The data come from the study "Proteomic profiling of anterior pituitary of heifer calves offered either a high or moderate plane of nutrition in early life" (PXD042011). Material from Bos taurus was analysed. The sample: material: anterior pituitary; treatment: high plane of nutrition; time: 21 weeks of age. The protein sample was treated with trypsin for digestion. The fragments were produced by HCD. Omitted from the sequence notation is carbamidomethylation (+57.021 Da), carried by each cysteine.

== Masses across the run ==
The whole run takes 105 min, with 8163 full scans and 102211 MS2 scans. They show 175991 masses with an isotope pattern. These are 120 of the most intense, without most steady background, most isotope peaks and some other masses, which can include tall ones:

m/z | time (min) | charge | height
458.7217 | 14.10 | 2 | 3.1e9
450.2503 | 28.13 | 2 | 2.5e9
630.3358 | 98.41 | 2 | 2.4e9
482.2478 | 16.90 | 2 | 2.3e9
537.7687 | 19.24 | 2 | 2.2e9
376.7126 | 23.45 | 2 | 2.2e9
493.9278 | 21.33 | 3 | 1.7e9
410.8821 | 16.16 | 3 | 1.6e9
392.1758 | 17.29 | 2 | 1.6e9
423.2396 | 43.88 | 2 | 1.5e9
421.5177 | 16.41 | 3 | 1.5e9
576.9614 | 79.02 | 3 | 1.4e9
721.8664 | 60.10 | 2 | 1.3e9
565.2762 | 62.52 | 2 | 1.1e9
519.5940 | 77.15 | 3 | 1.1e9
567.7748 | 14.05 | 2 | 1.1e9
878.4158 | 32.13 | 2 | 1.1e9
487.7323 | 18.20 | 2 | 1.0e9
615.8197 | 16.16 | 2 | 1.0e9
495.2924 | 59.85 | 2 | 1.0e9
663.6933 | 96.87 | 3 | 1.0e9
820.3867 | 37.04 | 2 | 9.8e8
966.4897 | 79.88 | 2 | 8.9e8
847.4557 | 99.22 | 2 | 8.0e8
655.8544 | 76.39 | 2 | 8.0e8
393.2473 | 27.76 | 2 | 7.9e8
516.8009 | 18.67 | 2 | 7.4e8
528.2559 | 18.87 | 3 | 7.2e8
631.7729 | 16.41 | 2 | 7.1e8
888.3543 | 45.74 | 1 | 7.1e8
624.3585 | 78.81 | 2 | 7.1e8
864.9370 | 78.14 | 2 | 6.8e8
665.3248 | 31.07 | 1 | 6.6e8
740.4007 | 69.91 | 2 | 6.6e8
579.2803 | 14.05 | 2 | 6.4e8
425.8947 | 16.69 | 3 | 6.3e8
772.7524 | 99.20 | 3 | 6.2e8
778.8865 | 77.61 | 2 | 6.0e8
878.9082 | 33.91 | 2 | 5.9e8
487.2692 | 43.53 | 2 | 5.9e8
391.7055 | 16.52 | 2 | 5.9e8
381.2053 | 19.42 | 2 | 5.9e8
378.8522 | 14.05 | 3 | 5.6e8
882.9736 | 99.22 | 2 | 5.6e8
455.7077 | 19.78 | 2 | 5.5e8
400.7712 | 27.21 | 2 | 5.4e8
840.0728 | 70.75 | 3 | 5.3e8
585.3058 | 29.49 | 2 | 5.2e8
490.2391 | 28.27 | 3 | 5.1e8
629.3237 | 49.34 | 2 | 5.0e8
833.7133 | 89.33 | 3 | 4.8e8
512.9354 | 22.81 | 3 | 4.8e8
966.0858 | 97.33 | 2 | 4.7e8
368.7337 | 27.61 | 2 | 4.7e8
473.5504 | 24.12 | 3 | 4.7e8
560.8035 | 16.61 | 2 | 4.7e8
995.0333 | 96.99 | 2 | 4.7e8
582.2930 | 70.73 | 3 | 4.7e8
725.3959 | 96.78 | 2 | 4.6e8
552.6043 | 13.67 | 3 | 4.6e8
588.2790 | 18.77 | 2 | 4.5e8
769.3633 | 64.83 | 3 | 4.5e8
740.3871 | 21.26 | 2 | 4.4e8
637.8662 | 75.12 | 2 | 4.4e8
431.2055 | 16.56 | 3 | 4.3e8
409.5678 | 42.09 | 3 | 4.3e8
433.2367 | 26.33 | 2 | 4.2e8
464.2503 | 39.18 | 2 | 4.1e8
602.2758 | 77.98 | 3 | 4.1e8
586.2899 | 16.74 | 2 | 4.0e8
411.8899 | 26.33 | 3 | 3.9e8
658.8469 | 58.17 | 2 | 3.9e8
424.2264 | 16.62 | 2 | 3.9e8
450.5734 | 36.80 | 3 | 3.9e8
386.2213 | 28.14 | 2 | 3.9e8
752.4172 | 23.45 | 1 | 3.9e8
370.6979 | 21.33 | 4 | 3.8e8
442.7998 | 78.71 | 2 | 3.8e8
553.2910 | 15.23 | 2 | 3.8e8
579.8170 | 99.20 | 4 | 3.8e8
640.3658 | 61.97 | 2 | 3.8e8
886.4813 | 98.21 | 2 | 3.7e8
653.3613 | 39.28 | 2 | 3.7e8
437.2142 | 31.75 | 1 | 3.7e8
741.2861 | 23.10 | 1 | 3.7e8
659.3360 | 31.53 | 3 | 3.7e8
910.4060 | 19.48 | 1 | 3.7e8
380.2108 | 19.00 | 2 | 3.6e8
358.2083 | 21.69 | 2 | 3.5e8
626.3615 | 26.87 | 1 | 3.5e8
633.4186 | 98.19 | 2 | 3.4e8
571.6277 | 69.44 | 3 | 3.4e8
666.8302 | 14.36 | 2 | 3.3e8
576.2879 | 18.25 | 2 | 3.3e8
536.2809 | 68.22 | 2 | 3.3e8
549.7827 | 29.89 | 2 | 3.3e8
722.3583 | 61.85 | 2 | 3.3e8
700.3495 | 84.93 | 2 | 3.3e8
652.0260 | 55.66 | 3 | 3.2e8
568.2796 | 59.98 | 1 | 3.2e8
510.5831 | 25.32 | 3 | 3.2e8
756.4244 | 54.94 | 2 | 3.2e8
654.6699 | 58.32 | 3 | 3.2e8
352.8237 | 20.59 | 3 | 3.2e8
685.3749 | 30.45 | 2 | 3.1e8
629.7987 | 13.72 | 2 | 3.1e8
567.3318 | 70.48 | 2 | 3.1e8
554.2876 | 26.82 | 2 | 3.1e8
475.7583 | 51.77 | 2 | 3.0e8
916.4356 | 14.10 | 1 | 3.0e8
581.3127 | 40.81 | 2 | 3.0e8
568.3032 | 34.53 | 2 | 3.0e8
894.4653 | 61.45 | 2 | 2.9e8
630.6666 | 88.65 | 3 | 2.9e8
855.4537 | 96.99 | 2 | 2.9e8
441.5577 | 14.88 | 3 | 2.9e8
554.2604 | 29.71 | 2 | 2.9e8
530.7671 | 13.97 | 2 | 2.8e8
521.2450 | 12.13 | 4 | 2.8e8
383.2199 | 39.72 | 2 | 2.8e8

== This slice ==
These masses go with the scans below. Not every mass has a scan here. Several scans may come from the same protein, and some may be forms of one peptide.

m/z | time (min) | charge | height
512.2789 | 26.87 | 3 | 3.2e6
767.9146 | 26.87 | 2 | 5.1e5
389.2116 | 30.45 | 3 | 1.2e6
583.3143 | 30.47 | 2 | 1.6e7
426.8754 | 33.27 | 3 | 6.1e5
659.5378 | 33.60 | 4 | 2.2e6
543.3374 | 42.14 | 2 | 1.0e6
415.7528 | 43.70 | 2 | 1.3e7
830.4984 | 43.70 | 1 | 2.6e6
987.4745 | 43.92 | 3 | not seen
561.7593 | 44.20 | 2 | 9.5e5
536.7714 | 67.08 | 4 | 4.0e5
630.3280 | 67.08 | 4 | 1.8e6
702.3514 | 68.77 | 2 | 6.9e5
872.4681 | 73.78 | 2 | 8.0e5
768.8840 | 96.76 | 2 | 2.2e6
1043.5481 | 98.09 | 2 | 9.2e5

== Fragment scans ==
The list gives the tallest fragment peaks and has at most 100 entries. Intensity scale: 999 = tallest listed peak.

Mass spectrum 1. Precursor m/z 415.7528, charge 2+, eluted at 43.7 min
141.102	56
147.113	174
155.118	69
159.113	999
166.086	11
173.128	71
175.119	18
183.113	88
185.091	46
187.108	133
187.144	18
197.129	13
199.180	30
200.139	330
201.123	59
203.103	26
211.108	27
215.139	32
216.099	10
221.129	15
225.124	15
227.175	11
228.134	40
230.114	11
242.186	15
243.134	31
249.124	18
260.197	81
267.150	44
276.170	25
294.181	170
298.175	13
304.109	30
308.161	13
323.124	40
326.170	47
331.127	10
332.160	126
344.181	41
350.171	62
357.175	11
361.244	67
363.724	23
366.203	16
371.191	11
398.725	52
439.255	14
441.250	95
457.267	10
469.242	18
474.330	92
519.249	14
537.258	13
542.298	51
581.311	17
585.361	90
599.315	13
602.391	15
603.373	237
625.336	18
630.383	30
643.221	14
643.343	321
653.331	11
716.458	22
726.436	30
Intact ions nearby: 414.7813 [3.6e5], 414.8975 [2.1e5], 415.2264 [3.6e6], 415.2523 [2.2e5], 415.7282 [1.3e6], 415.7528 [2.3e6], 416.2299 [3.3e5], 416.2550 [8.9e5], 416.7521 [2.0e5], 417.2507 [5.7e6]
Potential peptides:
* NIELTLK (confidence 99%)
From: NmrA-like family domain-containing protein 1 (NMRAL1, Q0VCN1)
Fragment assignments: 147.113 y1, 260.197 y2, 361.244 y3, 474.330 y4, 603.373 y5, 716.458 y6, 228.134 b2, 357.175 b3, 242.186 y2-18, 585.361 y5-18, 211.108 b2-17, 200.139 a2, 326.170 internal ELT-18, 344.181 internal ELT, 457.267 internal IELT

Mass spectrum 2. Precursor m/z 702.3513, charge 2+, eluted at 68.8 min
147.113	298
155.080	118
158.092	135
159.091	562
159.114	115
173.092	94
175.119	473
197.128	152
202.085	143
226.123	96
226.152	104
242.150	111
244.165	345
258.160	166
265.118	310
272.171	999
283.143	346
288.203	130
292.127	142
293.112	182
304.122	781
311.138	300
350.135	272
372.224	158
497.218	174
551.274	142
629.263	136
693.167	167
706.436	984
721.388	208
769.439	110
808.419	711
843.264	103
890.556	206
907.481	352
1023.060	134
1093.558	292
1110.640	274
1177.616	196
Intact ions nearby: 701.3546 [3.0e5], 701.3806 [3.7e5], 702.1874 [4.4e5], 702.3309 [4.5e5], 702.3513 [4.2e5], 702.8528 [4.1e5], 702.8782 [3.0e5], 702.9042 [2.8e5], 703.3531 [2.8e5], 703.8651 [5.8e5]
Potential peptides:
* YFWVSGLSSTTR (confidence 99%)
From: a variant or close relative of Scaffold attachment factor B (SAFB, A0AAF6DM79)
Fragment assignments: 175.119 y1, 551.274 y5, 721.388 y7, 808.419 y8, 907.481 y9, 1093.558 y10, 311.138 b2, 497.218 b3, 158.092 y1-17, 258.160 y2-18, 283.143 a2, 159.091 imm(W)

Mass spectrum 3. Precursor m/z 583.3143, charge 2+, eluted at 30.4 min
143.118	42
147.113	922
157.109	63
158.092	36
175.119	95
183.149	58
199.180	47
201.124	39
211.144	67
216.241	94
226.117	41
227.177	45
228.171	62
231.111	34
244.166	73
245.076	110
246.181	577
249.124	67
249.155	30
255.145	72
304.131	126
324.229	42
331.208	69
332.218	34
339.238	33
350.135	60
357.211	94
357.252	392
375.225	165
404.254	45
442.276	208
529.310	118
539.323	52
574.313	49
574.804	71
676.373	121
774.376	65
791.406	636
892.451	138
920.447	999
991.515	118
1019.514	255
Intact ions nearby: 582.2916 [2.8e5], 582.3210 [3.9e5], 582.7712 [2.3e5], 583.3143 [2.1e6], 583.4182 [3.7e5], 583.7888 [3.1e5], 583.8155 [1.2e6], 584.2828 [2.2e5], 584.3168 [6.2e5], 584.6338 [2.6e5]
Potential peptides:
* RSVVSFDEVK (confidence 99%)
From: Scaffold attachment factor B (SAFB, A0AAF6DM79)
Fragment assignments: 147.113 y1, 246.181 y2, 375.225 y3, 442.276 b4, 529.310 b5, 676.373 b6, 791.406 b7, 920.447 b8, 1019.514 b9, 228.171 y2-18, 357.211 y3-18, 991.515 y9-18, 774.376 b7-17, 892.451 a8, 574.313 precursor-18^2, 574.804 precursor-17^2, 245.076 internal DE, 350.135 internal SFD

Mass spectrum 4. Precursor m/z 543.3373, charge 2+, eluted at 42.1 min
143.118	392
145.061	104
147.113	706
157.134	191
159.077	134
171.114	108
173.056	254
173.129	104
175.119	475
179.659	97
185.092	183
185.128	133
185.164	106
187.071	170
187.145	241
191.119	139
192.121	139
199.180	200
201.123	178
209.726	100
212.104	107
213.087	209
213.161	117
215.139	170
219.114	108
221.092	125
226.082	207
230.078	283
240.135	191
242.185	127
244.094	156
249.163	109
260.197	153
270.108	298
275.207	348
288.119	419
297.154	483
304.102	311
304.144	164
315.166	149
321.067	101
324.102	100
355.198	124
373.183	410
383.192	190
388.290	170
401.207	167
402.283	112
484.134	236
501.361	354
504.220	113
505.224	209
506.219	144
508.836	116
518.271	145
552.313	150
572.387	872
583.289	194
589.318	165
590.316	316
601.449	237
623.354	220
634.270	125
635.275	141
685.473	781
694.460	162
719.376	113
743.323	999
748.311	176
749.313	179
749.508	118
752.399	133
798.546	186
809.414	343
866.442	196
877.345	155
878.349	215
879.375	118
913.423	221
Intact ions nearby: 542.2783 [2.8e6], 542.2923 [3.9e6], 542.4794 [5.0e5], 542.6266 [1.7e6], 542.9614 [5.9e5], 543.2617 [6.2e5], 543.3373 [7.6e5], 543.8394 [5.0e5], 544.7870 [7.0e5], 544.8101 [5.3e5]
Potential peptides:
* ADTLLAVVKR (confidence 99%)
From: Scaffold attachment factor B (SAFB, A0AAF6DM79)
Fragment assignments: 175.119 y1, 402.283 y3, 572.387 y5, 685.473 y6, 187.071 b2, 288.119 b3, 401.207 b4, 270.108 b3-18, 383.192 b4-18, 159.077 a2
Probably co-isolated: GDGLCCYLK, 2+, precursor 543.24. Ions: 147.113 y1, 173.056 b2, 230.078 b3, 260.197 y2, 583.289 y4, 743.323 y5, 913.423 y7

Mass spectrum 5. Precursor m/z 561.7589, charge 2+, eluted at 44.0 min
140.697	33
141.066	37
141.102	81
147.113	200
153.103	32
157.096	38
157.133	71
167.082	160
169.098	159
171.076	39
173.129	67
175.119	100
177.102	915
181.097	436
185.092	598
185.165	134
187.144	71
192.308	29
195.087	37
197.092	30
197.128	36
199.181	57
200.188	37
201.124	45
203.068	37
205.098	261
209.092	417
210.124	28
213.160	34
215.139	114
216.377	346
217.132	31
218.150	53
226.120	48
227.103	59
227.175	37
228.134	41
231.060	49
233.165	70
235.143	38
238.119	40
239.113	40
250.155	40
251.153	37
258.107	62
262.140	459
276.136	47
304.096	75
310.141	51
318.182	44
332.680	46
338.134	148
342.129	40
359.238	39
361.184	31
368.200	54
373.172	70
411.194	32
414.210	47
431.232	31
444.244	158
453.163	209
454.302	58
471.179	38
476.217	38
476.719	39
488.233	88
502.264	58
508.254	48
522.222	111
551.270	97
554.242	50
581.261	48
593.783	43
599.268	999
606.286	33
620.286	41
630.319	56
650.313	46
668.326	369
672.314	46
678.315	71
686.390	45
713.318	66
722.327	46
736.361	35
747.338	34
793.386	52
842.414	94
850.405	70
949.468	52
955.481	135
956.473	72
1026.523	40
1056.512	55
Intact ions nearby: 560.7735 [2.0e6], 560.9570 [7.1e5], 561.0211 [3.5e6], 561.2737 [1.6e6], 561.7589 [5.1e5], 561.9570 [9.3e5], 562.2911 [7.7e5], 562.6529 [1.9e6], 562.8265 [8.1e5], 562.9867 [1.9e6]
Potential peptides:
* DDVYWPEAK (confidence 90%)
From: Scaffold attachment factor B (SAFB, A0AAF6DM79)
Fragment assignments: 147.113 y1, 218.150 y2, 444.244 y4, 630.319 y5, 793.386 y6, 231.060 b2, 201.124 y2-17, 203.068 a2
Probably co-isolated: RGEAHLAVNDFDLAR, 3+, precursor 561.96. Ions: 175.119 y1, 359.238 y3, 414.210 b4, 551.270 b5, 736.361 y6, 850.405 y7, 949.468 y8

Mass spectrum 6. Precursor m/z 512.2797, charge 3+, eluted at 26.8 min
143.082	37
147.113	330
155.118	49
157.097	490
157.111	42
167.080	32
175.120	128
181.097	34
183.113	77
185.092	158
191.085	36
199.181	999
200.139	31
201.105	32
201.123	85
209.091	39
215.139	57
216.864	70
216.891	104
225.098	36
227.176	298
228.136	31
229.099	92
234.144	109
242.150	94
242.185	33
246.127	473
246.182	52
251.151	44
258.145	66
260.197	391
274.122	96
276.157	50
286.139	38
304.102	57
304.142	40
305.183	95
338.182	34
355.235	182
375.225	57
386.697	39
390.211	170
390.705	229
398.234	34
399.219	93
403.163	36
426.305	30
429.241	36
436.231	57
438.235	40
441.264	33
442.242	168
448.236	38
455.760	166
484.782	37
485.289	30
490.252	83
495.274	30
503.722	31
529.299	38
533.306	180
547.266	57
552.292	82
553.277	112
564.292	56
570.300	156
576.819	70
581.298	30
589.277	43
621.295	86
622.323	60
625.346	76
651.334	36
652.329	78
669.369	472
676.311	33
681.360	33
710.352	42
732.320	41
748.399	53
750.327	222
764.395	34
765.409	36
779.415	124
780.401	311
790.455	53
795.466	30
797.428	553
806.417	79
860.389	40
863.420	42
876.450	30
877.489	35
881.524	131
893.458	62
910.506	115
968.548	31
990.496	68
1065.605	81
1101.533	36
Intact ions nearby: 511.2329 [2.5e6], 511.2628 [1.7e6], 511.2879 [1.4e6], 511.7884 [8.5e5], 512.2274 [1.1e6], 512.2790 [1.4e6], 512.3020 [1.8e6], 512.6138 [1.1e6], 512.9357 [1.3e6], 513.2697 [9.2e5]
Potential peptides:
* GVEPSPSPVRPGDIK (confidence 99%)
From: Ubiquitin recognition factor in ER-associated degradation protein 1 (UFD1, A0A3Q1N3E8)
Fragment assignments: 147.113 y1, 260.197 y2, 375.225 y3, 529.299 y5, 881.524 y8, 441.264 y8^2, 968.548 y9, 484.782 y9^2, 1065.605 y10, 533.306 y10^2, 576.819 y11^2, 625.346 y12^2, 157.097 b2, 286.139 b3, 552.292 b11^2, 242.185 y2-18, 681.360 y13-17^2, 258.145 a3
Probably co-isolated: CLEMDVEK, 2+, precursor 512.23. Ions: 274.122 b2, 276.157 y2, 403.163 b3, 490.252 y4, 621.295 y5, 863.420 y7

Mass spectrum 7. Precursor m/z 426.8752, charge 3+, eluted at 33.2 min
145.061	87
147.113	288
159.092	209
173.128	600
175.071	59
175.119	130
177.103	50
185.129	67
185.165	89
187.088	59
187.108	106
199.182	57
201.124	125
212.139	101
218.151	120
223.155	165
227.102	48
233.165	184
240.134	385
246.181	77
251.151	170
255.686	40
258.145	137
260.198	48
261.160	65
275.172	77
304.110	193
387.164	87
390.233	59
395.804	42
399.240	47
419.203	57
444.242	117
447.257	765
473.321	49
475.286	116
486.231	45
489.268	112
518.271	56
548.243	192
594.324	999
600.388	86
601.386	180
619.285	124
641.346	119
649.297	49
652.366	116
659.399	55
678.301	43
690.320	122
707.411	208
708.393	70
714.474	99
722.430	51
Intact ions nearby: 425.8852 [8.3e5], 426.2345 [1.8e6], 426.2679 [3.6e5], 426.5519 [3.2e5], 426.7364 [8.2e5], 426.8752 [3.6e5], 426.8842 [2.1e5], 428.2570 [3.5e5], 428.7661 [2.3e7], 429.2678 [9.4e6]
Relative to scan 5, the neutral mass is about 156.10 Da heavier. Shared peaks include that scan's y1, y2 and y4. Shifted by that mass: that scan's b2 to 387.164 (b3 here).
Potential peptides:
* RDDVYWPEAK (confidence 90%)
From: Scaffold attachment factor B (SAFB, A0AAF6DM79)
Fragment assignments: 147.113 y1, 218.151 y2, 444.242 y4, 387.164 b3, 486.231 b4, 649.297 b5, 201.124 y2-17, 159.092 imm(W)

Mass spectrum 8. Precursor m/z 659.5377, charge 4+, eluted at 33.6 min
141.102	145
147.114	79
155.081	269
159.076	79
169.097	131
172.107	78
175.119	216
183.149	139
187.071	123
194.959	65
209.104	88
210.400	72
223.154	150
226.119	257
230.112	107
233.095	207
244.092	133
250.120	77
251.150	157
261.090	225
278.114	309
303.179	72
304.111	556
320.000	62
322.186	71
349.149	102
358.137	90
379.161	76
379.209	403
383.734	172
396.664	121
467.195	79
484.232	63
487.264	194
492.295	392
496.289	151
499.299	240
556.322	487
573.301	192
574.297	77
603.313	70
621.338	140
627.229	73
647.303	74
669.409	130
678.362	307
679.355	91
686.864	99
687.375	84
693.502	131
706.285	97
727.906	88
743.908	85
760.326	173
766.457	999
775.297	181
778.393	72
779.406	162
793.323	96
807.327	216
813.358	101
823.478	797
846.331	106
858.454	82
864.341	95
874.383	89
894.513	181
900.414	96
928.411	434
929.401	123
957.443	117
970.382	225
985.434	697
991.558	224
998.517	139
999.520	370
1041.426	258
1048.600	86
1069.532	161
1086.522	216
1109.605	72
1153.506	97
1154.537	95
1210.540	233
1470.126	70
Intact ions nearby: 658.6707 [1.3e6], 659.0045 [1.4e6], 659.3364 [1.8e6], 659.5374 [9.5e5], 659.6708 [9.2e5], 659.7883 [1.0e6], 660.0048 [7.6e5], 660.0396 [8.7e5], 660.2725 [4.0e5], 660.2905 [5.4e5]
Potential peptides:
* QAQHEESAEGETDHSGYTGELGFR (confidence 90%)
From: Ubiquitin recognition factor in ER-associated degradation protein 1 (UFD1, A0A3Q1N3E8)
Fragment assignments: 175.119 y1, 322.186 y2, 379.209 y3, 492.295 y4, 621.338 y5, 678.362 y6, 779.406 y7, 1086.522 y10, 813.358 y15^2, 775.297 b14^2, 603.313 y5-18, 706.285 b6-17, 793.323 b7-17, 396.664 b7-18^2, 864.341 b8-17, 970.382 b18-18^2, 172.107 a2
Probably co-isolated: SGDRGETGPAGPAGPIGPVGAR, 3+, precursor 659.34. Ions: 303.179 y3, 499.299 y5, 556.322 y6, 669.409 y7, 760.326 b8, 766.457 y8, 823.478 y9, 894.513 y10, 928.411 b10, 985.434 b11, 1210.540 b14

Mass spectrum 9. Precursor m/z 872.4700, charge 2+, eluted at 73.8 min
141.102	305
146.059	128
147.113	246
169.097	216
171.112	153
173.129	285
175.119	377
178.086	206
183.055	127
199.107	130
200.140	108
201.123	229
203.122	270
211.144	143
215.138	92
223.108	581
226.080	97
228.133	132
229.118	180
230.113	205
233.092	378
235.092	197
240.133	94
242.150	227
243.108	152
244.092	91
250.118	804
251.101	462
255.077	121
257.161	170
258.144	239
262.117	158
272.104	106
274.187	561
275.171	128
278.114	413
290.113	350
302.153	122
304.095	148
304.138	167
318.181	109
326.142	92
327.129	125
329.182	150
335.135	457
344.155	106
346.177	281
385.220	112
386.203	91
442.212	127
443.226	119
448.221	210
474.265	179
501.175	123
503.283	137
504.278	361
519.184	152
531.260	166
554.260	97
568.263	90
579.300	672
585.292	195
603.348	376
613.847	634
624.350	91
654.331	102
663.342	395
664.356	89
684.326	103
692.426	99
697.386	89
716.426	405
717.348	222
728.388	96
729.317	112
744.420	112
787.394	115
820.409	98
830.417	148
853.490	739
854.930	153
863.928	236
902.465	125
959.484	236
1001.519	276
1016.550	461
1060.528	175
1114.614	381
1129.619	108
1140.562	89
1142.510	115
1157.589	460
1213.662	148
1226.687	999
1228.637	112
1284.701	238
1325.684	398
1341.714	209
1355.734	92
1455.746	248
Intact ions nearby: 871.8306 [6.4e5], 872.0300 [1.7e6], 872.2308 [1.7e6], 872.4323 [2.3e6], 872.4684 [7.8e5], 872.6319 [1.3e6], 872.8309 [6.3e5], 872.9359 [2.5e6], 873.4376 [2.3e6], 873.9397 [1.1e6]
Potential peptides:
* MVASAAVLEQQLEQVK (confidence 70%)
* MVASAAVLEQQLEVQK (confidence 20%)
The order of two neighbouring residues is in doubt.
From: Golgin A3 (GOLGA3, A0AAA9SFD3), if the peptide is right
Fragment assignments under the best match: 147.113 y1, 503.283 y4, 744.420 y6, 1001.519 y8, 1114.614 y9, 1213.662 y10, 1284.701 y11, 1355.734 y12, 302.153 b3, 531.260 b6, 442.212 b5-18, 203.122 a2

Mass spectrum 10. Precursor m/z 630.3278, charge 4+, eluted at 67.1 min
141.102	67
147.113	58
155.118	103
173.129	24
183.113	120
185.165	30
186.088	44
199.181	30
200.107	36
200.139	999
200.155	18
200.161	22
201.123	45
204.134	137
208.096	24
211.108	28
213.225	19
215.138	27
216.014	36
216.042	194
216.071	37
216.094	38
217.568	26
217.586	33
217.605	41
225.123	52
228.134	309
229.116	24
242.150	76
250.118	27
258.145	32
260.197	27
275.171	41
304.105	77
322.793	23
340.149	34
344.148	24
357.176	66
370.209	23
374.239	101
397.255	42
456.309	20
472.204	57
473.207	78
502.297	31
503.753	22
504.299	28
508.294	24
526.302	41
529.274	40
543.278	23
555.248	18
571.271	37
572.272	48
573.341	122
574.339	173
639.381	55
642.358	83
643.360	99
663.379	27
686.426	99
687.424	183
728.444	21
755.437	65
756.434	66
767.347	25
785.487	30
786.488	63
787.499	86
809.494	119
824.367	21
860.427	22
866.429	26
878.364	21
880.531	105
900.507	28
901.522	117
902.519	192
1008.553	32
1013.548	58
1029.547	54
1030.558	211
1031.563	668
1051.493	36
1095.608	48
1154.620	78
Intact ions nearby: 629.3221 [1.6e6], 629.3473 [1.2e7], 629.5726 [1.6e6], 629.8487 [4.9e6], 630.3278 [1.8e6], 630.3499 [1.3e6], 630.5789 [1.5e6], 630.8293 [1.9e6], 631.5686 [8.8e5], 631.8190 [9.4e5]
Potential peptides:
* LQGEMAHIQVGQMSQAGLLEHLK (confidence 90%)
From: Golgin A3 (GOLGA3, A0AAA9SFD3)
Fragment assignments: 147.113 y1, 260.197 y2, 397.255 y3, 526.302 y4, 639.381 y5, 809.494 y7, 880.531 y8, 1095.608 y10, 242.150 b2, 767.347 b7, 508.294 y4-18, 225.123 b2-17
Probably co-isolated: NIEDVIAQGIGK, 2+, precursor 628.85. Ions: 204.134 y2, 228.134 b2, 357.176 b3, 374.239 y4, 472.204 b4, 502.297 y5, 571.271 b5, 785.487 y8

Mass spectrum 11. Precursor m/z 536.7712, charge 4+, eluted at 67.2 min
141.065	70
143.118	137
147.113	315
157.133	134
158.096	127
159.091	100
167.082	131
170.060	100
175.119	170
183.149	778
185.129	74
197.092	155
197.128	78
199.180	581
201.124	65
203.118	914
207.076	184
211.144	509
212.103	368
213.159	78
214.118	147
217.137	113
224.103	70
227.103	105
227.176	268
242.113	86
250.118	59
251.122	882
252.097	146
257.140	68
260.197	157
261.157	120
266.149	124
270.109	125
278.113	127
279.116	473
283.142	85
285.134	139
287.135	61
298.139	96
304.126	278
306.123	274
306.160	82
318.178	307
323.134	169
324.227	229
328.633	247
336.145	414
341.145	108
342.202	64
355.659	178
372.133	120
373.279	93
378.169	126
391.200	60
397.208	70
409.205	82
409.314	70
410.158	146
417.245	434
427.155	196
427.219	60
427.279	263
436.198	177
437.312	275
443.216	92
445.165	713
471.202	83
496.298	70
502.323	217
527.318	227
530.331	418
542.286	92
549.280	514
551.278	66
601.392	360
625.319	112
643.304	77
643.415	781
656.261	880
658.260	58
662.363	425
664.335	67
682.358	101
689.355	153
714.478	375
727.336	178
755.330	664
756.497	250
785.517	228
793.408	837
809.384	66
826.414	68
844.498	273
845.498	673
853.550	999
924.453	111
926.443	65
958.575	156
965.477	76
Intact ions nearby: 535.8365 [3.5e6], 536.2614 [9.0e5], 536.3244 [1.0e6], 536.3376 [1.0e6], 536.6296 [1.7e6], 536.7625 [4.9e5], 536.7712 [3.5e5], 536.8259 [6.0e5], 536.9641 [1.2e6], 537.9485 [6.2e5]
Potential peptides:
* IPEAVDFGTTSSLHFVHMR (confidence 90%)
From: G-rich sequence factor 1 (GRSF1, A0AAF6DM24)
Fragment assignments: 175.119 y1, 306.160 y2, 443.216 y3, 542.286 y4, 689.355 y5, 826.414 y6, 211.144 b2, 625.319 b6, 809.384 y6-17, 183.149 a2
Probably co-isolated: FMMILCTR, 2+, precursor 536.26. Ions: 279.116 b2, 410.158 b3, 436.198 y3, 549.280 y4, 662.363 y5, 793.408 y6

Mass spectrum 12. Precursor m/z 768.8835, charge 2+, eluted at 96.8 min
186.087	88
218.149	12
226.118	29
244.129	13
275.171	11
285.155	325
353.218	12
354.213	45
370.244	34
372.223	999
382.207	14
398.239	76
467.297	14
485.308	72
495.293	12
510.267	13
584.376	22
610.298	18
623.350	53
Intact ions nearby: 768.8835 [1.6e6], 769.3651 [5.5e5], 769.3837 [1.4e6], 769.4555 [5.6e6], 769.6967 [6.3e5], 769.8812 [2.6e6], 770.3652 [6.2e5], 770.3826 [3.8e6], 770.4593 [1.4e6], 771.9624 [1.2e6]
Potential peptides:
* LGFPGAQDLANMFR (confidence 60%)
From: NmrA-like family domain-containing protein 1 (NMRAL1, Q0VCN1), if the peptide is right
Fragment assignments: 610.298 y11^2

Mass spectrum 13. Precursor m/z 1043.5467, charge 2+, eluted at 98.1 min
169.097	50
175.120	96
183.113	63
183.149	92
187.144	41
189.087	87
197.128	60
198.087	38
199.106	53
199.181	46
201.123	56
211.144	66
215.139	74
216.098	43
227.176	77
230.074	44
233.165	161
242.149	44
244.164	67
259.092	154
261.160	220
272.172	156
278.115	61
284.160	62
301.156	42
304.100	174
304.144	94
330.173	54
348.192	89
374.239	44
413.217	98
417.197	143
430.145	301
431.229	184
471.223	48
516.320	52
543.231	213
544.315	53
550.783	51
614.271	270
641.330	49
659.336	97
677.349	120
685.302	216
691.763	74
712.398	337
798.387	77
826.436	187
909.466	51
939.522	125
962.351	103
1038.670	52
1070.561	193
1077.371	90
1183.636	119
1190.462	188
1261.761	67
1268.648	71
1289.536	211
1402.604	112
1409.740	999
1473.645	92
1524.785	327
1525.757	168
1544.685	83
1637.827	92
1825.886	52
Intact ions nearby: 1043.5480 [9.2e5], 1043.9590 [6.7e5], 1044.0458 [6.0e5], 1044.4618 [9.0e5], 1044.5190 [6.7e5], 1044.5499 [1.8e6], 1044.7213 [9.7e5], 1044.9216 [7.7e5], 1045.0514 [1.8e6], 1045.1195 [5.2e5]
Potential peptides:
* LFSTLDPELMLNPETLPR (confidence 99%)
From: Golgin A3 (GOLGA3, A0AAA9SFD3)
Fragment assignments: 175.120 y1, 272.172 y2, 712.398 y6, 826.436 y7, 939.522 y8, 1070.561 y9, 1183.636 y10, 1409.740 y12, 1524.785 y13, 1637.827 y14, 261.160 b2, 348.192 b3, 677.349 b6, 431.229 b4-18, 544.315 b5-18, 659.336 b6-18, 233.165 a2, 183.149 internal LP-28, 187.144 internal TL-28, 189.087 internal ST, 197.128 internal TL-18, 211.144 internal LP, 215.139 internal TL, 417.197 internal STLD, 471.223 internal PELM

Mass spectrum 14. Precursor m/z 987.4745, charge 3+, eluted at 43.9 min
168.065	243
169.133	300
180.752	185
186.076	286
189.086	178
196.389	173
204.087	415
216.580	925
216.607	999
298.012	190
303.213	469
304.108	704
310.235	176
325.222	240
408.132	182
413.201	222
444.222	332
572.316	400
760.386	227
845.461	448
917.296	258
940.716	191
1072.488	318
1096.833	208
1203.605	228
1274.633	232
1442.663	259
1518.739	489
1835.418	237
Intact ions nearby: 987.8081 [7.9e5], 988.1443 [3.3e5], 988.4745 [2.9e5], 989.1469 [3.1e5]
Potential peptides:
* SEPVKEEGSELEQPFAQETSSVGPDRK (confidence 90%)
From: Scaffold attachment factor B (SAFB, A0AAF6DM79)
Fragment assignments: 303.213 y2, 572.316 y5, 845.461 y8, 1203.605 y11, 1274.633 y12, 1518.739 y14, 413.201 b4, 1072.488 b10, 1442.663 b13, 189.086 a2, 325.222 internal PVK, 444.222 internal QPFA

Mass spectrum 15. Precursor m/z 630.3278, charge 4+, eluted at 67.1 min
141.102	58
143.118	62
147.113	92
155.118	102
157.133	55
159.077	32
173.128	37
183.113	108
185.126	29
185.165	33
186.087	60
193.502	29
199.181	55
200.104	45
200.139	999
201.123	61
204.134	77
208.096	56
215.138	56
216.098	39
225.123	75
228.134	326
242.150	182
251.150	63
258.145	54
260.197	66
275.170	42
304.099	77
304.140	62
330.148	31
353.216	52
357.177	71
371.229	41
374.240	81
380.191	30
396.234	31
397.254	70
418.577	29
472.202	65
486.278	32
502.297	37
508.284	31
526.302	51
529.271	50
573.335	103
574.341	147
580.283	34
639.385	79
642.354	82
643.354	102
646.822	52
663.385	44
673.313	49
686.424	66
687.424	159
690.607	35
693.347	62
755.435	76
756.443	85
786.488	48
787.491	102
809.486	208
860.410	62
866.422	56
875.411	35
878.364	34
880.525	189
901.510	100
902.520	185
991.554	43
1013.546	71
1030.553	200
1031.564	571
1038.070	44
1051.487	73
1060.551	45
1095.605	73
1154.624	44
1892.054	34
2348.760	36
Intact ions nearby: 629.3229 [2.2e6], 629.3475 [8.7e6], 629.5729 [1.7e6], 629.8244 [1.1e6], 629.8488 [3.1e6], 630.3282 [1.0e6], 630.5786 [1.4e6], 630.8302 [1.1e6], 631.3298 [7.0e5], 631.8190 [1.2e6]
Same precursor as scan 10 and at about the same time. Recurring here: that scan's y1, y2, y3, y4, y5, y7, y8 and y10.
Potential peptides:
* LQGEMAHIQVGQMSQAGLLEHLK (confidence 90%)
From: Golgin A3 (GOLGA3, A0AAA9SFD3)
Fragment assignments: 147.113 y1, 260.197 y2, 397.254 y3, 526.302 y4, 639.385 y5, 809.486 y7, 880.525 y8, 1095.605 y10, 242.150 b2, 646.822 b12^2, 508.284 y4-18, 991.554 y9-17, 225.123 b2-17, 875.411 b17-17^2
Probably co-isolated: NIEDVIAQGIGK, 2+, precursor 628.85. Ions: 204.134 y2, 228.134 b2, 357.177 b3, 374.240 y4, 472.202 b4, 502.297 y5, 573.335 y6

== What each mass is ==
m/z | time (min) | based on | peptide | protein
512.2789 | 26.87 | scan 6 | GVEPSPSPVRPGDIK | UFD1
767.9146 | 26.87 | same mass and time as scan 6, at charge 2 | GVEPSPSPVRPGDIK | UFD1
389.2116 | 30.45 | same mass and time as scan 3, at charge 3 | RSVVSFDEVK | SAFB
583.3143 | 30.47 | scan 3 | RSVVSFDEVK | SAFB
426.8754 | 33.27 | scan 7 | RDDVYWPEAK | SAFB
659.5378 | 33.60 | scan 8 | QAQHEESAEGETDHSGYTGELGFR | UFD1
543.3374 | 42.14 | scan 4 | ADTLLAVVKR | SAFB
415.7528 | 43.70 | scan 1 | NIELTLK | NMRAL1
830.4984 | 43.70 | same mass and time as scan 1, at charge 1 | NIELTLK | NMRAL1
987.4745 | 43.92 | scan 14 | SEPVKEEGSELEQPFAQETSSVGPDRK | SAFB
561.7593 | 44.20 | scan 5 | DDVYWPEAK | SAFB
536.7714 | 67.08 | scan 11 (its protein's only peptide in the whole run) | IPEAVDFGTTSSLHFVHMR | GRSF1 (rests on one peptide)
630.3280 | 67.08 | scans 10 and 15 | LQGEMAHIQVGQMSQAGLLEHLK | GOLGA3
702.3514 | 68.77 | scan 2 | YFWVSGLSSTTR | a variant or close relative of SAFB
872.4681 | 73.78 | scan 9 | MVASAAVLEQQLEQVK (uncertain) | GOLGA3, if the peptide is right
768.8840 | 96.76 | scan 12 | LGFPGAQDLANMFR (uncertain) | NMRAL1, if the peptide is right
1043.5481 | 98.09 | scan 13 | LFSTLDPELMLNPETLPR | GOLGA3

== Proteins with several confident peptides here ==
- Scans 2, 3, 4, 5, 7 and 14: 6 peptides of Scaffold attachment factor B (SAFB, A0AAF6DM79) or of its close relatives.
- Scans 6 and 8: 2 peptides of Ubiquitin recognition factor in ER-associated degradation protein 1 (UFD1, A0A3Q1N3E8). These scans cover residues 203-226 and 241-255 of its 299 residues.
- Scans 10, 13 and 15: 2 peptides of Golgin A3 (GOLGA3, A0AAA9SFD3). These scans cover residues 172-189 and 581-603 of its 1496 residues. Scan 9 may belong here too.